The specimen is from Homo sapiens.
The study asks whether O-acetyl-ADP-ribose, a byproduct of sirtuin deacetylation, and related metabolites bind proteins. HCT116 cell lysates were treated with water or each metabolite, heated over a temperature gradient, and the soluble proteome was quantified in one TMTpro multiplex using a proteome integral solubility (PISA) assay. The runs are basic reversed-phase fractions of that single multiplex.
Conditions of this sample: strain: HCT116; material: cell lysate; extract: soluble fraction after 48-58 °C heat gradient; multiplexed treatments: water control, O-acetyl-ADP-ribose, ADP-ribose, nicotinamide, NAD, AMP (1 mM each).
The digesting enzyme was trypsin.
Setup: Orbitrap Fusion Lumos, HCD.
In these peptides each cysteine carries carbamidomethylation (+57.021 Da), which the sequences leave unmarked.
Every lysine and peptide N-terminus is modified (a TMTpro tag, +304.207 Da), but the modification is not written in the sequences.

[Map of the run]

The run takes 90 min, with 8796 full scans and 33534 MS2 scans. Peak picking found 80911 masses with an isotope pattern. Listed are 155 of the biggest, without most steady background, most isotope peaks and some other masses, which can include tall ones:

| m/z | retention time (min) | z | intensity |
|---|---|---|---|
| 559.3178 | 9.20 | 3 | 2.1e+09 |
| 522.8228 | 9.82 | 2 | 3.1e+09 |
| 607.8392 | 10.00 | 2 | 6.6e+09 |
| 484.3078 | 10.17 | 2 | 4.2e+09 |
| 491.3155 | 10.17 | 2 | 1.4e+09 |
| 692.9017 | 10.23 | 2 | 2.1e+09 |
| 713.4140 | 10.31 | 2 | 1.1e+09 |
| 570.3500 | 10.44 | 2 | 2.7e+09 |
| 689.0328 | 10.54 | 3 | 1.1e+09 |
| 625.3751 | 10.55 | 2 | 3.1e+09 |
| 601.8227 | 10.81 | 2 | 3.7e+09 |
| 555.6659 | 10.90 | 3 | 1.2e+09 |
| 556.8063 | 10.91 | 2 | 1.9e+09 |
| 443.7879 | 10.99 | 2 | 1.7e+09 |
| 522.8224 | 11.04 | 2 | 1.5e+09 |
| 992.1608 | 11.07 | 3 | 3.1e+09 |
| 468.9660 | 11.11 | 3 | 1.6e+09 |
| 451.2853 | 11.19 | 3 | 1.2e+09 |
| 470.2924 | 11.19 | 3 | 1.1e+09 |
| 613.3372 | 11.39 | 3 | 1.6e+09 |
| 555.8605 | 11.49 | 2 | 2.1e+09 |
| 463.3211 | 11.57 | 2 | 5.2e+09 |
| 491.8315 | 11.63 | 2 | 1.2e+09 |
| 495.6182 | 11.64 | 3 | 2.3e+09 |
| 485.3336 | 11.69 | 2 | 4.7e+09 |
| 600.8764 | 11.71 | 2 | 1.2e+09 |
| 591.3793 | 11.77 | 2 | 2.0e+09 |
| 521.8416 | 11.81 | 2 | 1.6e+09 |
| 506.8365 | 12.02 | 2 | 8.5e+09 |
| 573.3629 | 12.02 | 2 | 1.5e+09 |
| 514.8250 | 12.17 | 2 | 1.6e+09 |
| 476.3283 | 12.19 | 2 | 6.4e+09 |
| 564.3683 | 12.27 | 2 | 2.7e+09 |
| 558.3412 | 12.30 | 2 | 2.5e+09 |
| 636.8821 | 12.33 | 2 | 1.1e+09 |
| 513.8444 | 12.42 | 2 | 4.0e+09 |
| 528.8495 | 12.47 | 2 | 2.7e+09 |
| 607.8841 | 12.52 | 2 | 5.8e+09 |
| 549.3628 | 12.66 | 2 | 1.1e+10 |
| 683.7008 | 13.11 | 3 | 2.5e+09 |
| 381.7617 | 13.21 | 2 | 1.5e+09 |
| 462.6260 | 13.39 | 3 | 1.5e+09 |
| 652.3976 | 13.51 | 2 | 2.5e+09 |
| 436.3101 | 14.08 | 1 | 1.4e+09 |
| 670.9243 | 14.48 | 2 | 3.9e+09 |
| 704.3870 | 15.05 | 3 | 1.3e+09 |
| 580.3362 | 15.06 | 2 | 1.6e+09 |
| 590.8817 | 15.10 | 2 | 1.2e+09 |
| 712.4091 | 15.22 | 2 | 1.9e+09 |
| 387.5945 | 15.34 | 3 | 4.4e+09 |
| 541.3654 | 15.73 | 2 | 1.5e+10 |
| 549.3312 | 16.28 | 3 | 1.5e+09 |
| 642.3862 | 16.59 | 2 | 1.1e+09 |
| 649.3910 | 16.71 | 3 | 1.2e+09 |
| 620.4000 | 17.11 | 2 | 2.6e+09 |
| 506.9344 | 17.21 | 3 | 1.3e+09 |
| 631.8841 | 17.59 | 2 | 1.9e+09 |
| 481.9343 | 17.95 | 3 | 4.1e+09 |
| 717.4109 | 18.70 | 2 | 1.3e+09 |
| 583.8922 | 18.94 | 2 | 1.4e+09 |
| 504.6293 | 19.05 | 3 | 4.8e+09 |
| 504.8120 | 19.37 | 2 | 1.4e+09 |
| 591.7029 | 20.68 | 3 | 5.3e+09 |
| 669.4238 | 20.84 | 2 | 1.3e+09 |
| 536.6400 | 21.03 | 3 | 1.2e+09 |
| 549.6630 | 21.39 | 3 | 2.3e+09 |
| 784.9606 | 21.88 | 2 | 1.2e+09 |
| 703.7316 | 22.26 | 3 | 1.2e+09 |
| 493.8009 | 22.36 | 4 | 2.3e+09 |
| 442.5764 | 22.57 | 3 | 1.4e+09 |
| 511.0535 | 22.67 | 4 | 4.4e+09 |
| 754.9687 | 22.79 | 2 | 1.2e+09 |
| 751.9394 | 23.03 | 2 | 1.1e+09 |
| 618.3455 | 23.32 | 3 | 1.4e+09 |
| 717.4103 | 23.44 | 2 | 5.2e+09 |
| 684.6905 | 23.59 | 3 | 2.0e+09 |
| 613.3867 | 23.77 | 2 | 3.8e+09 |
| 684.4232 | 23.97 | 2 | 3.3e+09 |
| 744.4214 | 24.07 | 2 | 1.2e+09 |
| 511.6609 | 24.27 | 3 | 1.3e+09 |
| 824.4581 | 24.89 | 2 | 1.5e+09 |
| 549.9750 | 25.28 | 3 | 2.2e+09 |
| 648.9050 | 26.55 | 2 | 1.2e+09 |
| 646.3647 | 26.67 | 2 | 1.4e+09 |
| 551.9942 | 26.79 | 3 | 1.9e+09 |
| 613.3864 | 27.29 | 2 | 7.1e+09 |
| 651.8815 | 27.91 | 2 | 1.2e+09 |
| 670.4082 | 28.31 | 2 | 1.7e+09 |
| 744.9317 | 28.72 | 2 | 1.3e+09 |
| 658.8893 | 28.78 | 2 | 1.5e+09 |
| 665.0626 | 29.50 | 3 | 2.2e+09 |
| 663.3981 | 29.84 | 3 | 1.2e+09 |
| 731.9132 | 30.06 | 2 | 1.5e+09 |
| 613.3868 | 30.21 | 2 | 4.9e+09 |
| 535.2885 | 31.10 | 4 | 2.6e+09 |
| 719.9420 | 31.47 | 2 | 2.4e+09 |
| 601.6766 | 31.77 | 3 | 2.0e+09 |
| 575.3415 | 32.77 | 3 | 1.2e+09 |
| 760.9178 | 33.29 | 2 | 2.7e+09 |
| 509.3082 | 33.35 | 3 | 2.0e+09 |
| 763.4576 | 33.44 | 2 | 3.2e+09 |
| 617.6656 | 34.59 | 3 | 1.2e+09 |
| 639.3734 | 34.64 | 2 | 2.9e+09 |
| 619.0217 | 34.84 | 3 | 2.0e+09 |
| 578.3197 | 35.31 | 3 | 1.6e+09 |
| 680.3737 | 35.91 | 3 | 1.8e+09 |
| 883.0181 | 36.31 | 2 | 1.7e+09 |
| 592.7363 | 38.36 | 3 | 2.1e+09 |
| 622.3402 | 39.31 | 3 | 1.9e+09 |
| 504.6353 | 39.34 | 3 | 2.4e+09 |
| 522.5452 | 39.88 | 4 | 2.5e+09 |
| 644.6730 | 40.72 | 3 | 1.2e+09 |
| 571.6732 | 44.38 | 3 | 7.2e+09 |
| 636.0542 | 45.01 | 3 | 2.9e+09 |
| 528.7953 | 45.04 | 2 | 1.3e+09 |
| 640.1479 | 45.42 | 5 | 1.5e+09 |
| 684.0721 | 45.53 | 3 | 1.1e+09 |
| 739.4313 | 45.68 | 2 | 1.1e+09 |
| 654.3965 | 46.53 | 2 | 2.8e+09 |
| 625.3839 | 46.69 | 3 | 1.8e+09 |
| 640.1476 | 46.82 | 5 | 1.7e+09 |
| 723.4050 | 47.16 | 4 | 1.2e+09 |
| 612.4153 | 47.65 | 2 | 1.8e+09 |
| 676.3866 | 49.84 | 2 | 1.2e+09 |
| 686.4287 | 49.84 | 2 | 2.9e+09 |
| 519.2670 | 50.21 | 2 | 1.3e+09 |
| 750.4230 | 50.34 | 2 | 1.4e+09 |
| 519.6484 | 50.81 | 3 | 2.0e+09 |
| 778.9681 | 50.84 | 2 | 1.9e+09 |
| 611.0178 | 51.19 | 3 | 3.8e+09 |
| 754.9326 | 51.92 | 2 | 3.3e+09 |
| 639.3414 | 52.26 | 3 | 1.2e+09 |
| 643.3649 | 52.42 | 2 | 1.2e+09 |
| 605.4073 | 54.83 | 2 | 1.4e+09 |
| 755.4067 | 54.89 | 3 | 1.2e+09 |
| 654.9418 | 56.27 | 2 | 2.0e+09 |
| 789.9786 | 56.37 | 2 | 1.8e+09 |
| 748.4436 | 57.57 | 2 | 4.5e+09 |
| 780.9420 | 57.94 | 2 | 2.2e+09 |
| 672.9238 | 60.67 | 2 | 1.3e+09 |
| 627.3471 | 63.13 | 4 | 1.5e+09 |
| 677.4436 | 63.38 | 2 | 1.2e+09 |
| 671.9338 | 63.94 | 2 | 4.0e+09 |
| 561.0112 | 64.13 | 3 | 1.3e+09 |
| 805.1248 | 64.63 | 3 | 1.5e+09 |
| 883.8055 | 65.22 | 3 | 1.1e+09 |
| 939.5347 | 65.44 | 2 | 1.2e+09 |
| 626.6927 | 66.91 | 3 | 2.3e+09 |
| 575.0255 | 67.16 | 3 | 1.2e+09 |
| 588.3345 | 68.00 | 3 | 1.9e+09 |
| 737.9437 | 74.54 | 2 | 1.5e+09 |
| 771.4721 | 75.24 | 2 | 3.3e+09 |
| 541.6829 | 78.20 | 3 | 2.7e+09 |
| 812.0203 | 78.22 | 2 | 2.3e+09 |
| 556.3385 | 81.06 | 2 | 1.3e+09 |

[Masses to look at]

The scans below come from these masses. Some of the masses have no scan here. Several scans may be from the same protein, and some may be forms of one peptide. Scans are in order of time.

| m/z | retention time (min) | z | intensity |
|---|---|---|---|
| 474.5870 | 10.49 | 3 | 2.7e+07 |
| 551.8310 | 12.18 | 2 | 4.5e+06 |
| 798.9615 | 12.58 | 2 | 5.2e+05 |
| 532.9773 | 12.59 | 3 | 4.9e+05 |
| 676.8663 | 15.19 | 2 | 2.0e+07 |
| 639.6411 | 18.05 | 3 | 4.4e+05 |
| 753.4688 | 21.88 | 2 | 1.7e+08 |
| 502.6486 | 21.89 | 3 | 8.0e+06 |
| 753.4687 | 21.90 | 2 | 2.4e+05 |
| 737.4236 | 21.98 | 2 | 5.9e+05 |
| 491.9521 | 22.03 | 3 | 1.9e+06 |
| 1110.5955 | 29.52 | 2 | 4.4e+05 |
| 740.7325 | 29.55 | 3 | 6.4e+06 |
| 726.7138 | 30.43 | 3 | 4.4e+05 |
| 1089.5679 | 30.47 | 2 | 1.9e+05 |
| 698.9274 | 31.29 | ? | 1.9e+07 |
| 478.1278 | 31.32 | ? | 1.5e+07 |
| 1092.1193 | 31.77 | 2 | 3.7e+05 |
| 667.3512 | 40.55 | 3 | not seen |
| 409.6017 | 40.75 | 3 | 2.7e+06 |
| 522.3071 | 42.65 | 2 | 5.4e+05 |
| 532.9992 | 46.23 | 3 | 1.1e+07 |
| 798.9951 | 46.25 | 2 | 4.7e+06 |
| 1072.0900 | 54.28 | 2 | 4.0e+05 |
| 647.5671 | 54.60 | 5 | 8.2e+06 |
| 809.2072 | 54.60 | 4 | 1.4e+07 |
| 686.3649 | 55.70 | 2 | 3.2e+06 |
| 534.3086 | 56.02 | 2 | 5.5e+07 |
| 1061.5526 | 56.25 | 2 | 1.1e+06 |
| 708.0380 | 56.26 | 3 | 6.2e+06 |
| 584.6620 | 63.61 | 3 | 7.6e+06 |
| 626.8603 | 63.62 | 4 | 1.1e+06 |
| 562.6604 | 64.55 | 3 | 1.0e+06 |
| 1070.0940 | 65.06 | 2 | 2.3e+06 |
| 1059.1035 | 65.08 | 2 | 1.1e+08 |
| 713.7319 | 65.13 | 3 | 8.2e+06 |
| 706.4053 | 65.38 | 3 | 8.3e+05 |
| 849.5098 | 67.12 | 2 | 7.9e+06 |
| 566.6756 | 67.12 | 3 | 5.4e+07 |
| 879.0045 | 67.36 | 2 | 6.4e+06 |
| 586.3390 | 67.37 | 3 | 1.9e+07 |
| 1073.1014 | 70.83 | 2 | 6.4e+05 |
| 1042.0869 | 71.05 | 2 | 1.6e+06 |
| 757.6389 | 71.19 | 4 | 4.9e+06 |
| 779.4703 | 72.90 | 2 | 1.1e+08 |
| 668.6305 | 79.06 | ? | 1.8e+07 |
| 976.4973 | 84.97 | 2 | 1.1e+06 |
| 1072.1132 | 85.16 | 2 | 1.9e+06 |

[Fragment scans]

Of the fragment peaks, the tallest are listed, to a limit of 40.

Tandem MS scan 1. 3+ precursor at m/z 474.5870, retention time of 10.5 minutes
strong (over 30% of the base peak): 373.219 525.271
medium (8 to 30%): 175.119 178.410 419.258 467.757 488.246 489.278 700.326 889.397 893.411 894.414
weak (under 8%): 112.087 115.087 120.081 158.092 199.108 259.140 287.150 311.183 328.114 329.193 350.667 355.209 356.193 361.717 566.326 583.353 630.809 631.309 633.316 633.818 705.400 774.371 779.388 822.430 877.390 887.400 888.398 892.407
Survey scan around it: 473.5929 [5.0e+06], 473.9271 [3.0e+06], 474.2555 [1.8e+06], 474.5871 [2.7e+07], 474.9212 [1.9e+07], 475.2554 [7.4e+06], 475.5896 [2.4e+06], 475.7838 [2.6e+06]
Suggested sequence: NFRPDDPTR
Estimated confidence: almost certain, 99%
Close rivals: none close
Fragment matches: y1+ 175.119 | y3+ 373.219 | y4+ 488.246 | y6+ 700.326 | y6++ 350.667 | b1+ 419.258 | b2+ 566.326 | b3++ 361.717 | b5++ 467.757 | b6++ 525.271 | y1-NH3+ 158.092 | y2-NH3+ 259.140 | y3-H2O+ 355.209 | y3-NH3+ 356.193 | b3-NH3+ 705.400 | int(PT) 199.108 | int(PDD) 328.114 | imm R-NH3 112.087 | imm F 120.081

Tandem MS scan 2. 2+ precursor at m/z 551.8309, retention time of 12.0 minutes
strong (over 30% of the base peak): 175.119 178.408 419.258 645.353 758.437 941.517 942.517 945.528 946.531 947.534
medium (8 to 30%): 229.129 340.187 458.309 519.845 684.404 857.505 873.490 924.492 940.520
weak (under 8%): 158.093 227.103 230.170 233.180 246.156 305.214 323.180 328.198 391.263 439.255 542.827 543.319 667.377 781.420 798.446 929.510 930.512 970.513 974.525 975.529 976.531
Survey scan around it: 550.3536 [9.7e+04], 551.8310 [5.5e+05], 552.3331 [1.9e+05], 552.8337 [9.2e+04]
Suggested sequence: NPELVAR
Estimated confidence: about even, 50%
Close rivals: NPEIVAR (about even, 50%)
Fragment matches (best match): y1+ 175.119 | y2+ 246.156 | y4+ 458.309 | y6+ 684.404 | b1+ 419.258 | b3+ 645.353 | b4+ 758.437 | b5+ 857.505 | y1-NH3+ 158.093 | y2-NH3+ 229.129 | y3-NH3+ 328.198 | y6-NH3+ 667.377 | a1+ 391.263 | p-H2O++ 542.827 | p-NH3++ 543.319 | int(PEL) 340.187 | int(PELV) 439.255 | intact tag 305.214

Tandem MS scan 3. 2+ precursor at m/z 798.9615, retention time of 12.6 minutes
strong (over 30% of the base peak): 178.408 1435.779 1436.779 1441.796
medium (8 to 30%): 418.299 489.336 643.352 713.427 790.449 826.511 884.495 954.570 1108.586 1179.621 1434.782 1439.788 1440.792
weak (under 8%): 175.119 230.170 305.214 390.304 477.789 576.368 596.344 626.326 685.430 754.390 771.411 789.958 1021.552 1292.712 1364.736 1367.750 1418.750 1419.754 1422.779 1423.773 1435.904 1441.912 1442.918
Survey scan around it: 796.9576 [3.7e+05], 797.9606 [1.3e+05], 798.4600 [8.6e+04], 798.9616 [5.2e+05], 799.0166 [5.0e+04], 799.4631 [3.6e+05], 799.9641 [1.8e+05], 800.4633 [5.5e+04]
Suggested sequence: LASHIQPGTVNR
Estimated confidence: almost certain, 99%
Close rivals: none close
Fragment matches: y1+ 175.119 | y6+ 643.352 | y7+ 771.411 | y8+ 884.495 | y9+ 1021.552 | y10+ 1108.586 | y11+ 1179.621 | b1+ 418.299 | b2+ 489.336 | b3+ 576.368 | b4+ 713.427 | b5+ 826.511 | b6+ 954.570 | b6++ 477.789 | y6-NH3+ 626.326 | y7-NH3+ 754.390 | b9-H2O++ 596.344 | a1+ 390.304 | a4+ 685.430 | p-H2O++ 789.958 | p-NH3++ 790.449 | intact tag 305.214

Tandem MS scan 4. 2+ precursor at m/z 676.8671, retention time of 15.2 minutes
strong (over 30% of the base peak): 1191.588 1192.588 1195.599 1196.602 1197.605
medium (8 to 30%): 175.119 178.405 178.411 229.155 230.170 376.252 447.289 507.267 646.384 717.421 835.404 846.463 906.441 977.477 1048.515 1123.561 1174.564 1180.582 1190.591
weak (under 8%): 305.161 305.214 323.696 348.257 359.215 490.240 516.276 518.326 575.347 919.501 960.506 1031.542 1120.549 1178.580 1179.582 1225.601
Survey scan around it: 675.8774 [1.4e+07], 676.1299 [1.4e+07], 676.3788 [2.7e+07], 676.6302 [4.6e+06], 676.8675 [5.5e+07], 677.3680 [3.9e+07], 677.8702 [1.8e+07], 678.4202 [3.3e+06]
Suggested sequence: AAAGAAENAFR
Estimated confidence: almost certain, 99%
Close rivals: none close
Fragment matches: y1+ 175.119 | y4+ 507.267 | y8+ 835.404 | y9+ 906.441 | y10+ 977.477 | b1+ 376.252 | b2+ 447.289 | b3+ 518.326 | b4+ 575.347 | b5+ 646.384 | b6+ 717.421 | b7+ 846.463 | b8+ 960.506 | b9+ 1031.542 | y2-NH3+ 305.161 | y4-NH3+ 490.240 | a1+ 348.257 | intact tag 305.214

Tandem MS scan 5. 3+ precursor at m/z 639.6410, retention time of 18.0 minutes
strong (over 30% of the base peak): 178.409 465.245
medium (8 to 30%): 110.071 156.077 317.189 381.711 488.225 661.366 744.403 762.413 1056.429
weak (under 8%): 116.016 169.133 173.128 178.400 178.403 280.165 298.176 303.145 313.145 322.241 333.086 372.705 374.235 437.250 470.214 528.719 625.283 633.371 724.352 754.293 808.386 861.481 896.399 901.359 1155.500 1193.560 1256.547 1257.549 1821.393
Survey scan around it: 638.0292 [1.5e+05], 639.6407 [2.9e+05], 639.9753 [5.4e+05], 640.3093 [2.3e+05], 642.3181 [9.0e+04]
Suggested sequence: CPVTVCGDVHGQFH
Estimated confidence: almost certain, 99%
Close rivals: none close
Fragment matches: y1+ 156.077 | y2+ 303.145 | y4+ 488.225 | y5+ 625.283 | y5++ 313.145 | y6+ 724.352 | y8+ 896.399 | y9+ 1056.429 | y9++ 528.719 | y10+ 1155.500 | y11+ 1256.547 | b1+ 465.245 | b3+ 661.366 | b4+ 762.413 | b5+ 861.481 | b8+ 1193.560 | y4-H2O+ 470.214 | b4-H2O+ 744.403 | a1+ 437.250 | a3+ 633.371 | int(PVT-H2O) 280.165 | int(PVT) 298.176 | int(CGD) 333.086 | imm H 110.071

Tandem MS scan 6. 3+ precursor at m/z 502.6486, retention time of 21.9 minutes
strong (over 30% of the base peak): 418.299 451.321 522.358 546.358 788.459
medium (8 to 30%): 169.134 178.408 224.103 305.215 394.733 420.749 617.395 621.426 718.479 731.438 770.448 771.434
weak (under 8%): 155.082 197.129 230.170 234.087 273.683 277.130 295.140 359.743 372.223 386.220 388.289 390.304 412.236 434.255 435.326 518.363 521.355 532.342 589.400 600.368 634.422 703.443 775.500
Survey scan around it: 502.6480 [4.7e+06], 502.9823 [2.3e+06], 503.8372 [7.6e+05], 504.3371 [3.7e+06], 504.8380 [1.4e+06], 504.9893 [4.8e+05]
Suggested sequence: LQANGPVAK
Estimated confidence: almost certain, 99%
Close rivals: none close
Fragment matches: y1+ 451.321 | y2+ 522.358 | y3+ 621.426 | y4+ 718.479 | y4++ 359.743 | y5+ 775.500 | b1+ 418.299 | b2+ 546.358 | b3+ 617.395 | b4+ 731.438 | b5+ 788.459 | b3-NH3+ 600.368 | b5-H2O+ 770.448 | b5-NH3+ 771.434 | a1+ 390.304 | a2+ 518.363 | a3+ 589.400 | a4+ 703.443 | int(GP) 155.082 | int(PV-CO) 169.134 | int(PV) 197.129 | intact tag 305.215

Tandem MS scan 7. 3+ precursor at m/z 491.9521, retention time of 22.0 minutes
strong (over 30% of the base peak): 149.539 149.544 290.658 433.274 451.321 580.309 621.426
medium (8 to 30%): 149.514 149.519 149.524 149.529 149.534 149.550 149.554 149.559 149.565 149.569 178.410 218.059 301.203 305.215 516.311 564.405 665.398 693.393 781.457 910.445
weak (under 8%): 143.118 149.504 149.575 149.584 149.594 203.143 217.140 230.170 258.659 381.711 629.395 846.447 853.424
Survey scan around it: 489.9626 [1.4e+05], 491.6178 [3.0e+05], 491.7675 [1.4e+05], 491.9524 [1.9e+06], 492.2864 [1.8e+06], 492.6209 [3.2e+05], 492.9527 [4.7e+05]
Suggested sequence: QM(+15.99)LCGIK
Estimated confidence: almost certain, 99%
Close rivals: none close
Fragment matches: y1+ 451.321 | y2+ 564.405 | y3+ 621.426 | y4+ 781.457 | b1+ 433.274 | b2+ 580.309 | b3+ 693.393 | b4+ 853.424 | b5+ 910.445 | b2-CH4SO+ 516.311 | b3-CH4SO+ 629.395 | b5-CH4SO+ 846.447 | a3+ 665.398 | int(CG) 218.059 | intact tag 305.215

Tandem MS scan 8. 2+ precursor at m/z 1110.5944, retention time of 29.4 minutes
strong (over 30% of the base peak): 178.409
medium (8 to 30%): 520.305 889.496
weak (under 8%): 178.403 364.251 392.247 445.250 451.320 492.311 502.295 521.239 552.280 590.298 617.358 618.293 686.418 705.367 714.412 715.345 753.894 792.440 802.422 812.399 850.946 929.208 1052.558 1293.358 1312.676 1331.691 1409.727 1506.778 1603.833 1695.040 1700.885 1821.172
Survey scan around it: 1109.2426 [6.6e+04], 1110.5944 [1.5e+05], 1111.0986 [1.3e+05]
Suggested sequence: SQPPPPPYYPPEDK
Estimated confidence: almost certain, 99%
Close rivals: none close
Fragment matches: y1+ 451.320 | y4+ 792.440 | y5+ 889.496 | y6+ 1052.558 | y8+ 1312.676 | y9+ 1409.727 | y9++ 705.367 | y10+ 1506.778 | y10++ 753.894 | y11+ 1603.833 | y11++ 802.422 | y12+ 1700.885 | y12++ 850.946 | b1+ 392.247 | b2+ 520.305 | b3+ 617.358 | b4+ 714.412 | b9+ 1331.691 | b2-H2O+ 502.295 | a1+ 364.251 | a2+ 492.311 | a4+ 686.418 | int(PPYY) 521.239 | int(PPPPY) 552.280 | int(PPPYY) 618.293 | int(PPPPYY) 715.345

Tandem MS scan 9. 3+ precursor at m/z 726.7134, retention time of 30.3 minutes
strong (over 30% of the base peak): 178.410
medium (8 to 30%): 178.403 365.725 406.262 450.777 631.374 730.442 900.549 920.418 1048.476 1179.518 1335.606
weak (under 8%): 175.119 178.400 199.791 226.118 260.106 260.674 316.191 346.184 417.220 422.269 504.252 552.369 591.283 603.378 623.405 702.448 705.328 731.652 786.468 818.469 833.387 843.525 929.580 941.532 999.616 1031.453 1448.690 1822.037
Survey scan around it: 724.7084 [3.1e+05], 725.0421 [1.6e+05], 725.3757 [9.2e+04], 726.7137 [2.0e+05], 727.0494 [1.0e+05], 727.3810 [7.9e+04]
Suggested sequence: TPQVIGVMQSQNSSAGNR
Estimated confidence: almost certain, 99%
Close rivals: none close
Fragment matches: y1+ 175.119 | y3+ 346.184 | y4+ 417.220 | y5+ 504.252 | y6+ 591.283 | y7+ 705.328 | y8+ 833.387 | y9+ 920.418 | y10+ 1048.476 | y11+ 1179.518 | y13+ 1335.606 | y14+ 1448.690 | b1+ 406.262 | b3+ 631.374 | b4+ 730.442 | b5+ 843.525 | b6+ 900.549 | b7+ 999.616 | y10-NH3+ 1031.453 | a3+ 603.378 | a4+ 702.448 | int(PQ) 226.118 | int(MQ) 260.106

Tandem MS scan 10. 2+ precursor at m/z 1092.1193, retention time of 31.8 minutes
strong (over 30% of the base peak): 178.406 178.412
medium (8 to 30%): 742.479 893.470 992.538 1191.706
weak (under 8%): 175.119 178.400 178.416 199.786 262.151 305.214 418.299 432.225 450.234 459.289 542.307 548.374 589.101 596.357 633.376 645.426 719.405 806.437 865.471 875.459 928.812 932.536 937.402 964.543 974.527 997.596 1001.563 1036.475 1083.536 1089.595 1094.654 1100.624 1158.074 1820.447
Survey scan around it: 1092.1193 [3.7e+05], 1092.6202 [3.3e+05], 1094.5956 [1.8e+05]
Suggested sequence: PGPYSSVPPPSAPPPK
Estimated confidence: almost certain, 99%
Close rivals: none close
Fragment matches: y2+ 548.374 | y3+ 645.426 | y4+ 742.479 | y7+ 997.596 | y8+ 1094.654 | y9+ 1191.706 | y9++ 596.357 | b2+ 459.289 | b4+ 719.405 | b5+ 806.437 | b6+ 893.470 | b7+ 992.538 | b8+ 1089.595 | b6-H2O+ 875.459 | b7-H2O+ 974.527 | a6+ 865.471 | a7+ 964.543 | int(PPPSA) 450.234 | intact tag 305.214

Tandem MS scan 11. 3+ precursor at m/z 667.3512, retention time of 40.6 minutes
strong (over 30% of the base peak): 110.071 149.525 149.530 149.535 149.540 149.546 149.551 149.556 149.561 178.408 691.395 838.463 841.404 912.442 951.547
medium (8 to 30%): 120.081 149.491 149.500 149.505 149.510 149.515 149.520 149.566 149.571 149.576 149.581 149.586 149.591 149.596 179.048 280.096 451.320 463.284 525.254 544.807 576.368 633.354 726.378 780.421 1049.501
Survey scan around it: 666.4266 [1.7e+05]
Suggested sequence: GTIN(+0.98)FLHADCDK
Estimated confidence: almost certain, 99%
Close rivals: none close
Fragment matches: y1+ 451.320 | y3+ 726.378 | y4+ 841.404 | y5+ 912.442 | y6+ 1049.501 | y6++ 525.254 | b2+ 463.284 | b3+ 576.368 | b4+ 691.395 | b5+ 838.463 | b6+ 951.547 | b7++ 544.807 | imm H 110.071 | imm F 120.081

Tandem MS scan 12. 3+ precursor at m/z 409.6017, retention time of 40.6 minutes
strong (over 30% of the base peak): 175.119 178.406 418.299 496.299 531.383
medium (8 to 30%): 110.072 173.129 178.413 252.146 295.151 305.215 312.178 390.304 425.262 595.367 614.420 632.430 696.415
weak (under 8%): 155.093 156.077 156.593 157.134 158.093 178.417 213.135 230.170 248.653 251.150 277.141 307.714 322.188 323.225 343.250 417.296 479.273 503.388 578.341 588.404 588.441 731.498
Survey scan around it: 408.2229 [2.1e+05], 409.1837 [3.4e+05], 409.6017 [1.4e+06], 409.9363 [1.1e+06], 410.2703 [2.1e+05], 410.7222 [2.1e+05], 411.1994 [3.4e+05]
Suggested sequence: LITVALHR
Estimated confidence: almost certain, 99%
Close rivals: none close
Fragment matches: y1+ 175.119 | y2+ 312.178 | y2++ 156.593 | y3+ 425.262 | y3++ 213.135 | y4+ 496.299 | y4++ 248.653 | y5+ 595.367 | y6+ 696.415 | b1+ 418.299 | b2+ 531.383 | b3+ 632.430 | b4+ 731.498 | y1-NH3+ 158.093 | y2-NH3+ 295.151 | y4-NH3+ 479.273 | y5-NH3+ 578.341 | b3-H2O+ 614.420 | a1+ 390.304 | a2+ 503.388 | int(LH) 251.150 | int(ALH) 322.188 | imm H 110.072 | intact tag 305.215

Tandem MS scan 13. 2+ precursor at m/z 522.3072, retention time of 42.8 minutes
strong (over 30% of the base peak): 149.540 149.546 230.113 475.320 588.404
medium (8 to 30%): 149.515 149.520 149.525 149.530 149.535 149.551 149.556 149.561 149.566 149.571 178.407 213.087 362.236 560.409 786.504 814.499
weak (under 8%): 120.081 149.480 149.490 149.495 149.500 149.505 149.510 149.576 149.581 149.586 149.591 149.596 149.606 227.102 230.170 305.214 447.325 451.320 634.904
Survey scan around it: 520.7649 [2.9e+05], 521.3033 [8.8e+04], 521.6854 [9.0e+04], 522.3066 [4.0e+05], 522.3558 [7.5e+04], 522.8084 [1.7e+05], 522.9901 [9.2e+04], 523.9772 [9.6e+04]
Suggested sequence: GLLPEPN
Estimated confidence: highly likely, 85%
Close rivals: none close
Fragment matches: y2+ 230.113 | b1+ 362.236 | b2+ 475.320 | b3+ 588.404 | b5+ 814.499 | y2-NH3+ 213.087 | a2+ 447.325 | a3+ 560.409 | a5+ 786.504 | intact tag 305.214

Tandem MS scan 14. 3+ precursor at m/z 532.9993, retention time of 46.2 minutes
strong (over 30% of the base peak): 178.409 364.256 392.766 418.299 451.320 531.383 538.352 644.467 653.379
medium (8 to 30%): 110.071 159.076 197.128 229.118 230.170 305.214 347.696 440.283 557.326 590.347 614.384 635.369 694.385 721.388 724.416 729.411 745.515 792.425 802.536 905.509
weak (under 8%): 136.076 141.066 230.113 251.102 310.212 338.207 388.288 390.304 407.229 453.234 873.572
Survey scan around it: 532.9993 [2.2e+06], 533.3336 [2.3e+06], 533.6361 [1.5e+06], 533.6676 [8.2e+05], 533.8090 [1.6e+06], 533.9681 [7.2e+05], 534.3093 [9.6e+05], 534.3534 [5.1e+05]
Suggested sequence: ILITGAADSK
Estimated confidence: almost certain, 99%
Close rivals: none close
Fragment matches: y1+ 451.320 | y2+ 538.352 | y3+ 653.379 | y4+ 724.416 | y9++ 590.347 | b1+ 418.299 | b2+ 531.383 | b3+ 644.467 | b4+ 745.515 | b5+ 802.536 | b6+ 873.572 | y3-H2O+ 635.369 | a1+ 390.304 | int(TG-H2O) 141.066 | int(TG) 159.076 | int(TGA) 230.113 | intact tag 305.214

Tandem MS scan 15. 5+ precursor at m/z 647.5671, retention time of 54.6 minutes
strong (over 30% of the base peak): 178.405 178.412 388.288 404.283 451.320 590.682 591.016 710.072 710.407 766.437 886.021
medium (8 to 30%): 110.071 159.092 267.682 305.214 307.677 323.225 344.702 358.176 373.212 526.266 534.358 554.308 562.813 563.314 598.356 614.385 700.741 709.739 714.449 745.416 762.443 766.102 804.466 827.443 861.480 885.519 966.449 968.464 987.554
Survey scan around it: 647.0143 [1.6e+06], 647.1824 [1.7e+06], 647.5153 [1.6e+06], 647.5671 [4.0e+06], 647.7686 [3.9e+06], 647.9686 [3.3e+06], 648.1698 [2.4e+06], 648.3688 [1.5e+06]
Suggested sequence: VPVNWSHVNKPPYPALGGNM(+15.99)K
Estimated confidence: highly likely, 90%
Close rivals: none close
Fragment matches: y1+ 451.320 | y2+ 598.356 | y8++ 554.308 | b1+ 404.283 | b4+ 714.449 | b6+ 987.554 | b7++ 562.813 | b10++ 885.519 | b10+++ 590.682 | b13+++ 709.739 | y2-CH4SO+ 534.358 | y5-CH4SO+ 762.443 | int(PPY) 358.176 | int(PPYPA) 526.266 | imm H 110.071 | imm W 159.092 | intact tag 305.214 | b7++ M+1 563.314 | b10++ M+1 886.021

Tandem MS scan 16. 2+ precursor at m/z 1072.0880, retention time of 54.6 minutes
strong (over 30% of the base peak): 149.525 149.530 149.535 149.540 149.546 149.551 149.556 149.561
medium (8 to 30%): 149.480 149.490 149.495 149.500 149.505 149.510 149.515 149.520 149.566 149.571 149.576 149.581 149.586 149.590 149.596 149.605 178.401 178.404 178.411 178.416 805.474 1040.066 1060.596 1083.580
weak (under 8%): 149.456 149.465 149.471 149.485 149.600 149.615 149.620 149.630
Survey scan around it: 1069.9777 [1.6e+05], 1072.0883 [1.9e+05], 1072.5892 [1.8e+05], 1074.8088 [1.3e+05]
Suggested sequence: SVGTWFTPSAPQEK
Estimated confidence: about even, 45%
Close rivals: none close
Fragment matches: y4+ 805.474 | y7+ 1060.596 | b7+ 1083.580

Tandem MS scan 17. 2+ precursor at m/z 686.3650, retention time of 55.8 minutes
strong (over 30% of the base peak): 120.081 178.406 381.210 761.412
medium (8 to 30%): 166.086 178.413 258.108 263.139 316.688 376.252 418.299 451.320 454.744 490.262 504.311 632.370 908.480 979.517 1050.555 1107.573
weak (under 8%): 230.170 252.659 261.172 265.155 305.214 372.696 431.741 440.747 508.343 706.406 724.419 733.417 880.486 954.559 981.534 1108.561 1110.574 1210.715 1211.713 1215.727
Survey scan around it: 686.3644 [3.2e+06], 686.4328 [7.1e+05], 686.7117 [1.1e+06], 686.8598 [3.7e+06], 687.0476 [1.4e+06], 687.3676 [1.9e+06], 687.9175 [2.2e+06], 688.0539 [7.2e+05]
Suggested sequence: AQQEFAAGVF
Estimated confidence: almost certain, 99%
Close rivals: none close
Fragment matches: y1+ 166.086 | y2+ 265.155 | b1+ 376.252 | b2+ 504.311 | b3+ 632.370 | b4+ 761.412 | b5+ 908.480 | b6+ 979.517 | b7+ 1050.555 | b8+ 1107.573 | a4+ 733.417 | a5+ 880.486 | int(QE) 258.108 | imm F 120.081 | intact tag 305.214

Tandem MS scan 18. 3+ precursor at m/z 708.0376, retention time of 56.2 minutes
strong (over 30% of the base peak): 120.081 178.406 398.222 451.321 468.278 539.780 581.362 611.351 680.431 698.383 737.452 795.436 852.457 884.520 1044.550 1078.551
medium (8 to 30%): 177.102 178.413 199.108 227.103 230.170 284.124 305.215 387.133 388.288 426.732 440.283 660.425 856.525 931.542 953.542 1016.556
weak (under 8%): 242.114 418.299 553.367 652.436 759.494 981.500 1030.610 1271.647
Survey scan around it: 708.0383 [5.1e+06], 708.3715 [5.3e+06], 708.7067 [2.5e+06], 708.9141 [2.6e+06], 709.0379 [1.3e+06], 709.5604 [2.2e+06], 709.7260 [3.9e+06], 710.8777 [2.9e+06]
Suggested sequence: YLVGFCPEGPSCK
Estimated confidence: almost certain, 99%
Close rivals: none close
Fragment matches: y1+ 451.321 | y2+ 611.351 | y3+ 698.383 | y4+ 795.436 | y4++ 398.222 | y5+ 852.457 | y5++ 426.732 | y6+ 981.500 | y7+ 1078.551 | y7++ 539.780 | b1+ 468.278 | b2+ 581.362 | b3+ 680.431 | b4+ 737.452 | b5+ 884.520 | b6+ 1044.550 | a1+ 440.283 | a2+ 553.367 | a3+ 652.436 | a5+ 856.525 | a6+ 1016.556 | int(PE-CO) 199.108 | int(PE) 227.103 | int(GPS) 242.114 | int(PEG) 284.124 | int(CPE) 387.133 | imm F 120.081 | intact tag 305.215

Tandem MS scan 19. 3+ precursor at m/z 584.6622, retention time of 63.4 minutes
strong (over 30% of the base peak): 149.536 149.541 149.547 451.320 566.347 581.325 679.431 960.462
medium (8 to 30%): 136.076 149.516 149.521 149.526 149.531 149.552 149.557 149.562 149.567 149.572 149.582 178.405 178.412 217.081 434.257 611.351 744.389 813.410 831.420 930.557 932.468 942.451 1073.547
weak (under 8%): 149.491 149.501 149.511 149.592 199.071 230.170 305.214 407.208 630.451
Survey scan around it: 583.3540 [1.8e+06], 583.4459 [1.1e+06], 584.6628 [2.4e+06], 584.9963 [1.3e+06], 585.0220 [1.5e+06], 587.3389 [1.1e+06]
Suggested sequence: EFYSEILDK
Estimated confidence: almost certain, 99%
Close rivals: none close
Fragment matches: y1+ 451.320 | y2+ 566.347 | y3+ 679.431 | b1+ 434.257 | b2+ 581.325 | b3+ 744.389 | b4+ 831.420 | b5+ 960.462 | b6+ 1073.547 | b4-H2O+ 813.410 | b5-H2O+ 942.451 | a5+ 932.468 | int(SE-H2O) 199.071 | int(SE) 217.081 | imm Y 136.076 | intact tag 305.214

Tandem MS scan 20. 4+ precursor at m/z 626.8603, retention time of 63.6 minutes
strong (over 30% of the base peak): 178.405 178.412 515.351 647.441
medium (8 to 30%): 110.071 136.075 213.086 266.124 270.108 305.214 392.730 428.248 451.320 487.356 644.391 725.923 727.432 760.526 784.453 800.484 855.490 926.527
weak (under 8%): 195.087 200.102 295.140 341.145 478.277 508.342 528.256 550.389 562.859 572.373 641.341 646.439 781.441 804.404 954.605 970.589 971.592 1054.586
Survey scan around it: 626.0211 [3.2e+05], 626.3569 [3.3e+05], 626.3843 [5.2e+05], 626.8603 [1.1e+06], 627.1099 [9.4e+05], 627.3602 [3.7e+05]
Suggested sequence: PLPDGAAQYYVAGHLPVK
Estimated confidence: almost certain, 99%
Close rivals: none close
Fragment matches: y1+ 451.320 | y2+ 550.389 | y3+ 647.441 | y4+ 760.526 | y6+ 954.605 | y8++ 562.859 | y9++ 644.391 | y10++ 725.923 | b2+ 515.351 | b4+ 727.432 | b5+ 784.453 | b6+ 855.490 | b7+ 926.527 | b8+ 1054.586 | y11-NH3++ 781.441 | a2+ 487.356 | int(GH) 195.087 | int(AQ) 200.102 | int(PD) 213.086 | int(AGH) 266.124 | int(PDG) 270.108 | int(PDGA) 341.145 | imm H 110.071 | imm Y 136.075 | intact tag 305.214

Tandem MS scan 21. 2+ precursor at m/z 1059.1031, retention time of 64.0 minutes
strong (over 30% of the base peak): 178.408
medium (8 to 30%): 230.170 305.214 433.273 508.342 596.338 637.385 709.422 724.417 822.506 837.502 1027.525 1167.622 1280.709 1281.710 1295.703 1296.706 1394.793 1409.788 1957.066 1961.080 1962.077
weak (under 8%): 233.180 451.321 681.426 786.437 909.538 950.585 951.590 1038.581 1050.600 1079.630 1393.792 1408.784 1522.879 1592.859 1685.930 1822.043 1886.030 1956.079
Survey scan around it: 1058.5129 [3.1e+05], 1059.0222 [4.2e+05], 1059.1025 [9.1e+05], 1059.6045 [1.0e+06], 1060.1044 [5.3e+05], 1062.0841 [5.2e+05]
Suggested sequence: QYIISEELISEGK
Estimated confidence: almost certain, 99%
Close rivals: none close
Fragment matches: y1+ 451.321 | y2+ 508.342 | y3+ 637.385 | y4+ 724.417 | y5+ 837.502 | y6+ 950.585 | y7+ 1079.630 | y9+ 1295.703 | y10+ 1408.784 | b1+ 433.273 | b2+ 596.338 | b3+ 709.422 | b4+ 822.506 | b5+ 909.538 | b6+ 1038.581 | b7+ 1167.622 | b8+ 1280.709 | b9+ 1393.792 | a3+ 681.426 | p-NH3++ 1050.600 | intact tag 305.214 | y6+ M+1 951.590 | b8+ M+1 1281.710 | y9+ M+1 1296.706 | y10+ M+1 1409.788

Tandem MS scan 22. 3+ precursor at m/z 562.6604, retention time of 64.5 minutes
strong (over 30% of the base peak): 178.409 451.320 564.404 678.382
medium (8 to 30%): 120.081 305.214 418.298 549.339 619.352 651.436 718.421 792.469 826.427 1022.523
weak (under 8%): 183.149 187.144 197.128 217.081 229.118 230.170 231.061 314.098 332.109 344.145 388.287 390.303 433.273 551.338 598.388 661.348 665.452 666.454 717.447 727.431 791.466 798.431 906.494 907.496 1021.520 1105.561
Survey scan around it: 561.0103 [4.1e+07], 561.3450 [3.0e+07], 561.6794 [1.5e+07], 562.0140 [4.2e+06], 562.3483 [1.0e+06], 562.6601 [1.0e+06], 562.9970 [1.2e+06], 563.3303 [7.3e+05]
Suggested sequence: IMELDDTLK
Estimated confidence: almost certain, 99%
Close rivals: none close
Fragment matches: y1+ 451.320 | y2+ 564.404 | y3+ 665.452 | b1+ 418.298 | b2+ 549.339 | b3+ 678.382 | b4+ 791.466 | b5+ 906.494 | b6+ 1021.520 | a1+ 390.303 | int(DT) 217.081 | int(LD) 229.118 | int(DD) 231.061 | int(DDT-H2O) 314.098 | int(DDT) 332.109 | int(LDD) 344.145 | intact tag 305.214

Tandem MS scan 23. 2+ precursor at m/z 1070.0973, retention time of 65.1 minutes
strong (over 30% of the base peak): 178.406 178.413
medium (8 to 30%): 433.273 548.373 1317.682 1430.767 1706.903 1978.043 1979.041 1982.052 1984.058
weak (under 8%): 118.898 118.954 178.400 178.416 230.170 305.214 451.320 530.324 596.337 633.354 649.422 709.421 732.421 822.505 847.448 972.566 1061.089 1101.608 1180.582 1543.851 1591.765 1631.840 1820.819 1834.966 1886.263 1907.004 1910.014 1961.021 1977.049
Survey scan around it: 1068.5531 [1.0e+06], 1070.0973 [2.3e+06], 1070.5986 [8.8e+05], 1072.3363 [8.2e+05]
Relative to scan 21, the neutral mass is about 21.99 Da heavier. Shared peaks include that scan's b1+, b2+, b3+, b4+ and y1+. Shifted by that mass: scan 21's y6+ to 972.566, y7+ to 1101.608, y9+ to 1317.682, y10+ to 1430.767.
Suggested sequence: QYIISEELISEGK + a sodium ion in place of a proton (+21.982 Da) (site open)
Estimated confidence: highly likely, 90%
Close rivals: none close
Fragment matches: y1+ 451.320 | y6+ 972.566 | y7+ 1101.608 | y9+ 1317.682 | y10+ 1430.767 | y11+ 1543.851 | y12+ 1706.903 | b1+ 433.273 | b2+ 596.337 | b3+ 709.421 | b4+ 822.505 | b11+ 1631.840 | p-H2O++ 1061.089 | intact tag 305.214

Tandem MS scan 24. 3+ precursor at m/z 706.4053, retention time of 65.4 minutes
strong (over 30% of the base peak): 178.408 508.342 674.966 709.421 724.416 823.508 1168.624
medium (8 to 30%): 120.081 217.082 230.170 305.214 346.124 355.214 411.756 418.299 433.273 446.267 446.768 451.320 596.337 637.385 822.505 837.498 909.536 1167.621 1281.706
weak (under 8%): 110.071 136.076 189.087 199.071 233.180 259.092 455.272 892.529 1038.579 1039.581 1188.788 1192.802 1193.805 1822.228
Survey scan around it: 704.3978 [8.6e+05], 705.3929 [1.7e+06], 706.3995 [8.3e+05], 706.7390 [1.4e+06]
Same neutral mass as scan 21, at another charge. The peaks in common include that scan's b5+, b6+, b7+, y1+, y2+, y3+, y4+ and y5+.
Suggested sequence: QYIISEELISEGK
Estimated confidence: almost certain, 99%
Close rivals: none close
Fragment matches: y1+ 451.320 | y2+ 508.342 | y3+ 637.385 | y4+ 724.416 | y5+ 837.498 | b1+ 433.273 | b2+ 596.337 | b3+ 709.421 | b4+ 822.505 | b5+ 909.536 | b6+ 1038.579 | b7+ 1167.621 | int(SE-CO) 189.087 | int(SE-H2O) 199.071 | int(SE) 217.082 | int(EE) 259.092 | int(SEE) 346.124 | imm Y 136.076 | intact tag 305.214 | b6+ M+1 1039.581

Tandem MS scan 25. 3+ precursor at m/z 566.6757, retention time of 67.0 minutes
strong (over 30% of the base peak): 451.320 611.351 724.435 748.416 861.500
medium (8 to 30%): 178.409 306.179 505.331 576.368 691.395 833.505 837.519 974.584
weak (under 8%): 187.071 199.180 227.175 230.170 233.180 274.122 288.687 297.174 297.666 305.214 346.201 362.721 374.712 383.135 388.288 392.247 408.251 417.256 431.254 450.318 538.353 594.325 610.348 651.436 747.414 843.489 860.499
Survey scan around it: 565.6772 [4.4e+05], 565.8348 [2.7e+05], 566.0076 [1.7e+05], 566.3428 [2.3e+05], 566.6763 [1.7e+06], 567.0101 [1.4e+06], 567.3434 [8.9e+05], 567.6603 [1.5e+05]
Suggested sequence: SLADGILLCK
Estimated confidence: almost certain, 99%
Close rivals: none close
Fragment matches: y1+ 451.320 | y2+ 611.351 | y2++ 306.179 | y3+ 724.435 | y3++ 362.721 | y4+ 837.519 | b1+ 392.247 | b2+ 505.331 | b3+ 576.368 | b4+ 691.395 | b5+ 748.416 | b6+ 861.500 | b7+ 974.584 | y2-NH3+ 594.325 | y2-NH3++ 297.666 | b6-H2O+ 843.489 | a6+ 833.505 | int(AD) 187.071 | int(IL-CO) 199.180 | int(IL) 227.175 | int(LC) 274.122 | intact tag 305.214

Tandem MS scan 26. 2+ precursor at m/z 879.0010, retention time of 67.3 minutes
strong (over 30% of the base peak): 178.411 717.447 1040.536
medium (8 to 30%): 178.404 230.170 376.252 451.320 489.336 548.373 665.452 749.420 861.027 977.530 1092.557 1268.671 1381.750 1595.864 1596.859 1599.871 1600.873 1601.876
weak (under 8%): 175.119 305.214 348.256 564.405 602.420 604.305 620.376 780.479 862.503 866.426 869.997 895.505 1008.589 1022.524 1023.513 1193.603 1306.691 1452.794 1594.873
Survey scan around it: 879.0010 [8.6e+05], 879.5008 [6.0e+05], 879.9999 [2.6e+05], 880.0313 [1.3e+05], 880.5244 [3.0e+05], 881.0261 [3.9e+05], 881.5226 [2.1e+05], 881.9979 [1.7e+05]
Relative to scan 22, the neutral mass is about 71.03 Da heavier. The peaks in common include scan 22's y1+, y2+ and y3+. Shifted by that mass: scan 22's b1+ to 489.336 (b2+ here), b2+ to 620.376 (b3+ here), b3+ to 749.420 (b4+ here), b4+ to 862.503 (b5+ here), b5+ to 977.530 (b6+ here).
Suggested sequence: AIMELDDTLK
Estimated confidence: almost certain, 99%
Close rivals: none close
Fragment matches: y1+ 451.320 | y2+ 564.405 | y3+ 665.452 | y4+ 780.479 | y5+ 895.505 | y6+ 1008.589 | y8+ 1268.671 | y9+ 1381.750 | b1+ 376.252 | b2+ 489.336 | b3+ 620.376 | b4+ 749.420 | b5+ 862.503 | b6+ 977.530 | b7+ 1092.557 | b8+ 1193.603 | b9+ 1306.691 | a1+ 348.256 | p-H2O++ 869.997 | intact tag 305.214

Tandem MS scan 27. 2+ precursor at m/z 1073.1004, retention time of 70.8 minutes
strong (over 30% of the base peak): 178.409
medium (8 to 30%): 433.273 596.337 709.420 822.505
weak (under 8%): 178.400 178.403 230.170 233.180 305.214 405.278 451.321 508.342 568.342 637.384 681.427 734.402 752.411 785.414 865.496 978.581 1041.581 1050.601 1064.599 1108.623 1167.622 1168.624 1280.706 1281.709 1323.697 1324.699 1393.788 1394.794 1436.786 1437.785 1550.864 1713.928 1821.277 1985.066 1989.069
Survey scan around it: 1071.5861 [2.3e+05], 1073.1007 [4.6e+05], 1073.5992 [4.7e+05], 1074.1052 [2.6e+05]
Against scan 24, this peptide measures about 27.99 Da heavier. Shared peaks include that scan's b1+, b2+, b3+, b4+, b7+, y1+, y2+ and y3+. Shifted by that mass: scan 24's y4+ to 752.411, y5+ to 865.496.
Suggested sequence: QYIISEELIS(+27.99)EGK
Estimated confidence: highly likely, 90%
Close rivals: none close
Fragment matches: y1+ 451.321 | y2+ 508.342 | y3+ 637.384 | y4+ 752.411 | y5+ 865.496 | y6+ 978.581 | y9+ 1323.697 | y10+ 1436.786 | b1+ 433.273 | b2+ 596.337 | b3+ 709.420 | b4+ 822.505 | b7+ 1167.622 | b8+ 1280.706 | b9+ 1393.788 | y4-H2O+ 734.402 | a1+ 405.278 | a2+ 568.342 | a3+ 681.427 | intact tag 305.214 | b7+ M+1 1168.624 | y9+ M+1 1324.699 | y10+ M+1 1437.785

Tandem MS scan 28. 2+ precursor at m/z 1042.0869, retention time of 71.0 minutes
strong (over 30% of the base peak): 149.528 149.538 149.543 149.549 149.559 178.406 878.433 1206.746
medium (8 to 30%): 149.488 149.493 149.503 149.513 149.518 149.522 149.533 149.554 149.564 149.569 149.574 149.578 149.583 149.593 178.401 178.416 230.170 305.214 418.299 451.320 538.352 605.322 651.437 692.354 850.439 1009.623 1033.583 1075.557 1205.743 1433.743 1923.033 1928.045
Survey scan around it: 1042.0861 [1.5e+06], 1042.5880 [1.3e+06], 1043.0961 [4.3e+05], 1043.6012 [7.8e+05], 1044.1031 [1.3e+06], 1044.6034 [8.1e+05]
Suggested sequence: GQDSWPVSSALLSK
Estimated confidence: almost certain, 99%
Close rivals: none close
Fragment matches: y1+ 451.320 | y2+ 538.352 | y3+ 651.437 | y7+ 1009.623 | y9+ 1205.743 | b3+ 605.322 | b4+ 692.354 | b5+ 878.433 | a5+ 850.439 | p-NH3++ 1033.583 | intact tag 305.214 | y9+ M+1 1206.746

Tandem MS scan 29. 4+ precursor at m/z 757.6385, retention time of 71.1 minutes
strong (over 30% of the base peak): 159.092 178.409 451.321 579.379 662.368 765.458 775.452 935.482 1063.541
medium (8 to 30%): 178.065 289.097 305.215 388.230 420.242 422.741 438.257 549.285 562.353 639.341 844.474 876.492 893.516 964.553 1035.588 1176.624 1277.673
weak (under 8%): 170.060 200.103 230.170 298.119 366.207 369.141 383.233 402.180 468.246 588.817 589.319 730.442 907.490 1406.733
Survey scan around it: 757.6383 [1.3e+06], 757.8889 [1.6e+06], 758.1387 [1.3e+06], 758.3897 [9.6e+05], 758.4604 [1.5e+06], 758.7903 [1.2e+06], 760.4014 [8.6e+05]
Suggested sequence: DELLCQLTQSNEEQAAQWQK
Estimated confidence: almost certain, 99%
Close rivals: none close
Fragment matches: y1+ 451.321 | y2+ 579.379 | y3+ 765.458 | y3++ 383.233 | y4+ 893.516 | y5+ 964.553 | y6+ 1035.588 | b1+ 420.242 | b2+ 549.285 | b3+ 662.368 | b4+ 775.452 | b5+ 935.482 | b6+ 1063.541 | b7+ 1176.624 | b8+ 1277.673 | y2-NH3+ 562.353 | y4-NH3+ 876.492 | a5+ 907.490 | int(QA) 200.103 | int(CQ) 289.097 | int(LCQ) 402.180 | imm W 159.092 | intact tag 305.215

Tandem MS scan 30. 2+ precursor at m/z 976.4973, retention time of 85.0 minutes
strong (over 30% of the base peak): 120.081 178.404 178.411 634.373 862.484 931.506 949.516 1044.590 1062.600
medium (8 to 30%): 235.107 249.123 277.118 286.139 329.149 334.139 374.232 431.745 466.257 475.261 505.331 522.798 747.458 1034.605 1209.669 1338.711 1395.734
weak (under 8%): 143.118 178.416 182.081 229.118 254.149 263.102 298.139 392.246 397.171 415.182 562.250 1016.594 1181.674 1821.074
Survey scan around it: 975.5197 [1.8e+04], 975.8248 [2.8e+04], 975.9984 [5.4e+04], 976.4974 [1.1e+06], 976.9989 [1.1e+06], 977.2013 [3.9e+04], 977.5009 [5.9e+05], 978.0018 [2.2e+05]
Suggested sequence: TLDLIDEAYGLDFY
Estimated confidence: more likely than not, 70%
Close rivals: TLDLDIEAYGLDFY (less likely, 15%)
Fragment matches (best match): y1+ 182.081 | y2+ 329.149 | b3+ 634.373 | b4+ 747.458 | b9+ 1338.711 | b10+ 1395.734 | imm F 120.081

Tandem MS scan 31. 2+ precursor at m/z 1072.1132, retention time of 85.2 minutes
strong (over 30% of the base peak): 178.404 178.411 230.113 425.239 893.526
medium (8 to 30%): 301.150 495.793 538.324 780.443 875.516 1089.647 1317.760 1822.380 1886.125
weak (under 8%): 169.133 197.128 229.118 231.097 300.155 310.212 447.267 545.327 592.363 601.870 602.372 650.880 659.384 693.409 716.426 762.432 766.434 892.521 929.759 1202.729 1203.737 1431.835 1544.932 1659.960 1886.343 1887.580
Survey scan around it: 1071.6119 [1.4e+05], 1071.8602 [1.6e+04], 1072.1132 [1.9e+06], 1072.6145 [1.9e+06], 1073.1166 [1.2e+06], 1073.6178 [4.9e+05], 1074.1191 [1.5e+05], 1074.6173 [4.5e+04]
Suggested sequence: SISTSLPVLDLIDAIAPN
Estimated confidence: almost certain, 99%
Close rivals: none close
Fragment matches: y2+ 230.113 | y3+ 301.150 | b3+ 592.363 | b4+ 693.409 | b5+ 780.443 | b6+ 893.526 | b8+ 1089.647 | b9+ 1202.729 | b10+ 1317.760 | b5-H2O+ 762.432 | b6-H2O+ 875.516 | int(IDA) 300.155 | int(LPV) 310.212 | int(PVLD) 425.239 | int(PVLDL) 538.324 | b9+ M+1 1203.737

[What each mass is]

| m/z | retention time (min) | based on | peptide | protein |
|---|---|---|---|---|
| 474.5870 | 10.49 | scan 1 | NFRPDDPTR | DNM2 |
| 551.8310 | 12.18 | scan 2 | NPELVAR (I or L uncertain) | VMA12 (or a close relative) |
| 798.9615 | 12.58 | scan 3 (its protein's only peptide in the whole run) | LASHIQPGTVNR | GATAD2B (rests on one peptide) |
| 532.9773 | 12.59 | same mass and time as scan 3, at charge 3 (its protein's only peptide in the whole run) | LASHIQPGTVNR | GATAD2B (rests on one peptide) |
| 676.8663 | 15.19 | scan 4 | AAAGAAENAFR | SCAMP3 |
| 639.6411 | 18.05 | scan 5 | CPVTVCGDVHGQFH | PPP2CA (or a close relative) |
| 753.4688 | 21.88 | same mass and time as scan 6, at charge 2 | LQANGPVAK | NOLC1 |
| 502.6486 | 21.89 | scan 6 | LQANGPVAK | NOLC1 |
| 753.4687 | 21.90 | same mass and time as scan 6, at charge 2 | LQANGPVAK | NOLC1 |
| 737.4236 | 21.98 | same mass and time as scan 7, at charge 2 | QM(+15.99)LCGIK | MAPK8 (or a close relative) |
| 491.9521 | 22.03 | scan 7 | QM(+15.99)LCGIK | MAPK8 (or a close relative) |
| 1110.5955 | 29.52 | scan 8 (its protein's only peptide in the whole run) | SQPPPPPYYPPEDK | WBP2 (rests on one peptide) |
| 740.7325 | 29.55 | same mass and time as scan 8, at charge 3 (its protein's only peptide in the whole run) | SQPPPPPYYPPEDK | WBP2 (rests on one peptide) |
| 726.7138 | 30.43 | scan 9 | TPQVIGVMQSQNSSAGNR | CPSF4 |
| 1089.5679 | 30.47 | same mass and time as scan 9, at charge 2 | TPQVIGVMQSQNSSAGNR | CPSF4 |
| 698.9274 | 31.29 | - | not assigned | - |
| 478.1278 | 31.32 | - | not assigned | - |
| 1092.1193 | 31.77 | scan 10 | PGPYSSVPPPSAPPPK | NOLC1 |
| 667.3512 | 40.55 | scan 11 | GTIN(+0.98)FLHADCDK | ERP44 |
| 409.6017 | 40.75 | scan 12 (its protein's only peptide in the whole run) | LITVALHR | METTL13 (rests on one peptide) |
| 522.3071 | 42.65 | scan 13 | GLLPEPN | RAVER1 (or a close relative) |
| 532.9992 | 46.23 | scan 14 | ILITGAADSK | WDTC1 |
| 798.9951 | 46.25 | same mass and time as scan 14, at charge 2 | ILITGAADSK | WDTC1 |
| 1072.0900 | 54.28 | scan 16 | SVGTWFTPSAPQEK (only a guess) | SPAG5, if the peptide is right |
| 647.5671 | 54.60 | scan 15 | VPVNWSHVNKPPYPALGGNM(+15.99)K | PLS1 |
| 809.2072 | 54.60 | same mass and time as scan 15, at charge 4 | VPVNWSHVNKPPYPALGGNM(+15.99)K | PLS1 |
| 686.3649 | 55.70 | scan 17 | AQQEFAAGVF | SCAMP3 |
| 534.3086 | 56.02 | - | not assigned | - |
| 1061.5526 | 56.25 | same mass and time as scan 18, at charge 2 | YLVGFCPEGPSCK | CPSF4 |
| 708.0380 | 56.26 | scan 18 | YLVGFCPEGPSCK | CPSF4 |
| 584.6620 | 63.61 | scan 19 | EFYSEILDK | MRPL28 |
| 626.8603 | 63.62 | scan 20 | PLPDGAAQYYVAGHLPVK | WDTC1 |
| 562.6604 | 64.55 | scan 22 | IMELDDTLK | PPP2CA (or a close relative) |
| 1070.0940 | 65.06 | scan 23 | QYIISEELISEGK + a sodium ion in place of a proton (+21.982 Da) (site open) | NUDT5 |
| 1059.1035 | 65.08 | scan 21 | QYIISEELISEGK | NUDT5 |
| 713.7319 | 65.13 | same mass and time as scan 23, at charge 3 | QYIISEELISEGK and a sodium ion in place of a proton (+21.982 Da), position not fixed by the fragments | NUDT5 |
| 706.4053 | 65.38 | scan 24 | QYIISEELISEGK | NUDT5 |
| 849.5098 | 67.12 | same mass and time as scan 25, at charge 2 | SLADGILLCK | PLS1 |
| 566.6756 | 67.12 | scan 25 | SLADGILLCK | PLS1 |
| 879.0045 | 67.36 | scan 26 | AIMELDDTLK | PPP2CA (or a close relative) |
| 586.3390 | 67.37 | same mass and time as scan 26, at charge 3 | AIMELDDTLK | PPP2CA (or a close relative) |
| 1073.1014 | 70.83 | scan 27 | QYIISEELIS(+27.99)EGK | NUDT5 |
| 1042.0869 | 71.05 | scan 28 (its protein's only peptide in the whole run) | GQDSWPVSSALLSK | SHROOM2 (rests on one peptide) |
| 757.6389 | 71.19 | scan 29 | DELLCQLTQSNEEQAAQWQK | SPAG5 |
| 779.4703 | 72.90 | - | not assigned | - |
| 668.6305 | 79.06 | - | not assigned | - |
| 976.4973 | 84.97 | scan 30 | TLDLIDEAYGLDFY (uncertain) | MRPL28, if the peptide is right |
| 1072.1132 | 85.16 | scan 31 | SISTSLPVLDLIDAIAPN | PLS1 |

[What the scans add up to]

- Scans 4 and 17: 2 peptides of Secretory carrier-associated membrane protein 3 (SCAMP3, O14828). These scans cover residues 314-323 and 335-345 of its 347 residues.
- Scans 5, 22 and 26: 3 peptides of Serine/threonine-protein phosphatase 2A catalytic subunit alpha isoform (PPP2CA, P67775). These scans cover residues 50-63 and 274-283 of its 309 residues. Each could also come from a close relative.
- Scans 6 and 10: 2 peptides of Nucleolar and coiled-body phosphoprotein 1 (NOLC1, Q14978). These scans cover residues 68-76 and 286-301 of its 699 residues.
- Scans 9 and 18: 2 peptides of Cleavage and polyadenylation specificity factor subunit 4 (CPSF4, O95639). These scans cover residues 151-163 and 218-235 of its 269 residues.
- Scans 14 and 20: 2 peptides of WD and tetratricopeptide repeats protein 1 (WDTC1, Q8N5D0). These scans cover residues 106-115 and 241-258 of its 677 residues.
- Scans 15, 25 and 31: 3 peptides of Plastin-1 (PLS1, Q14651). These scans cover residues 158-167, 436-456 and 546-563 of its 629 residues.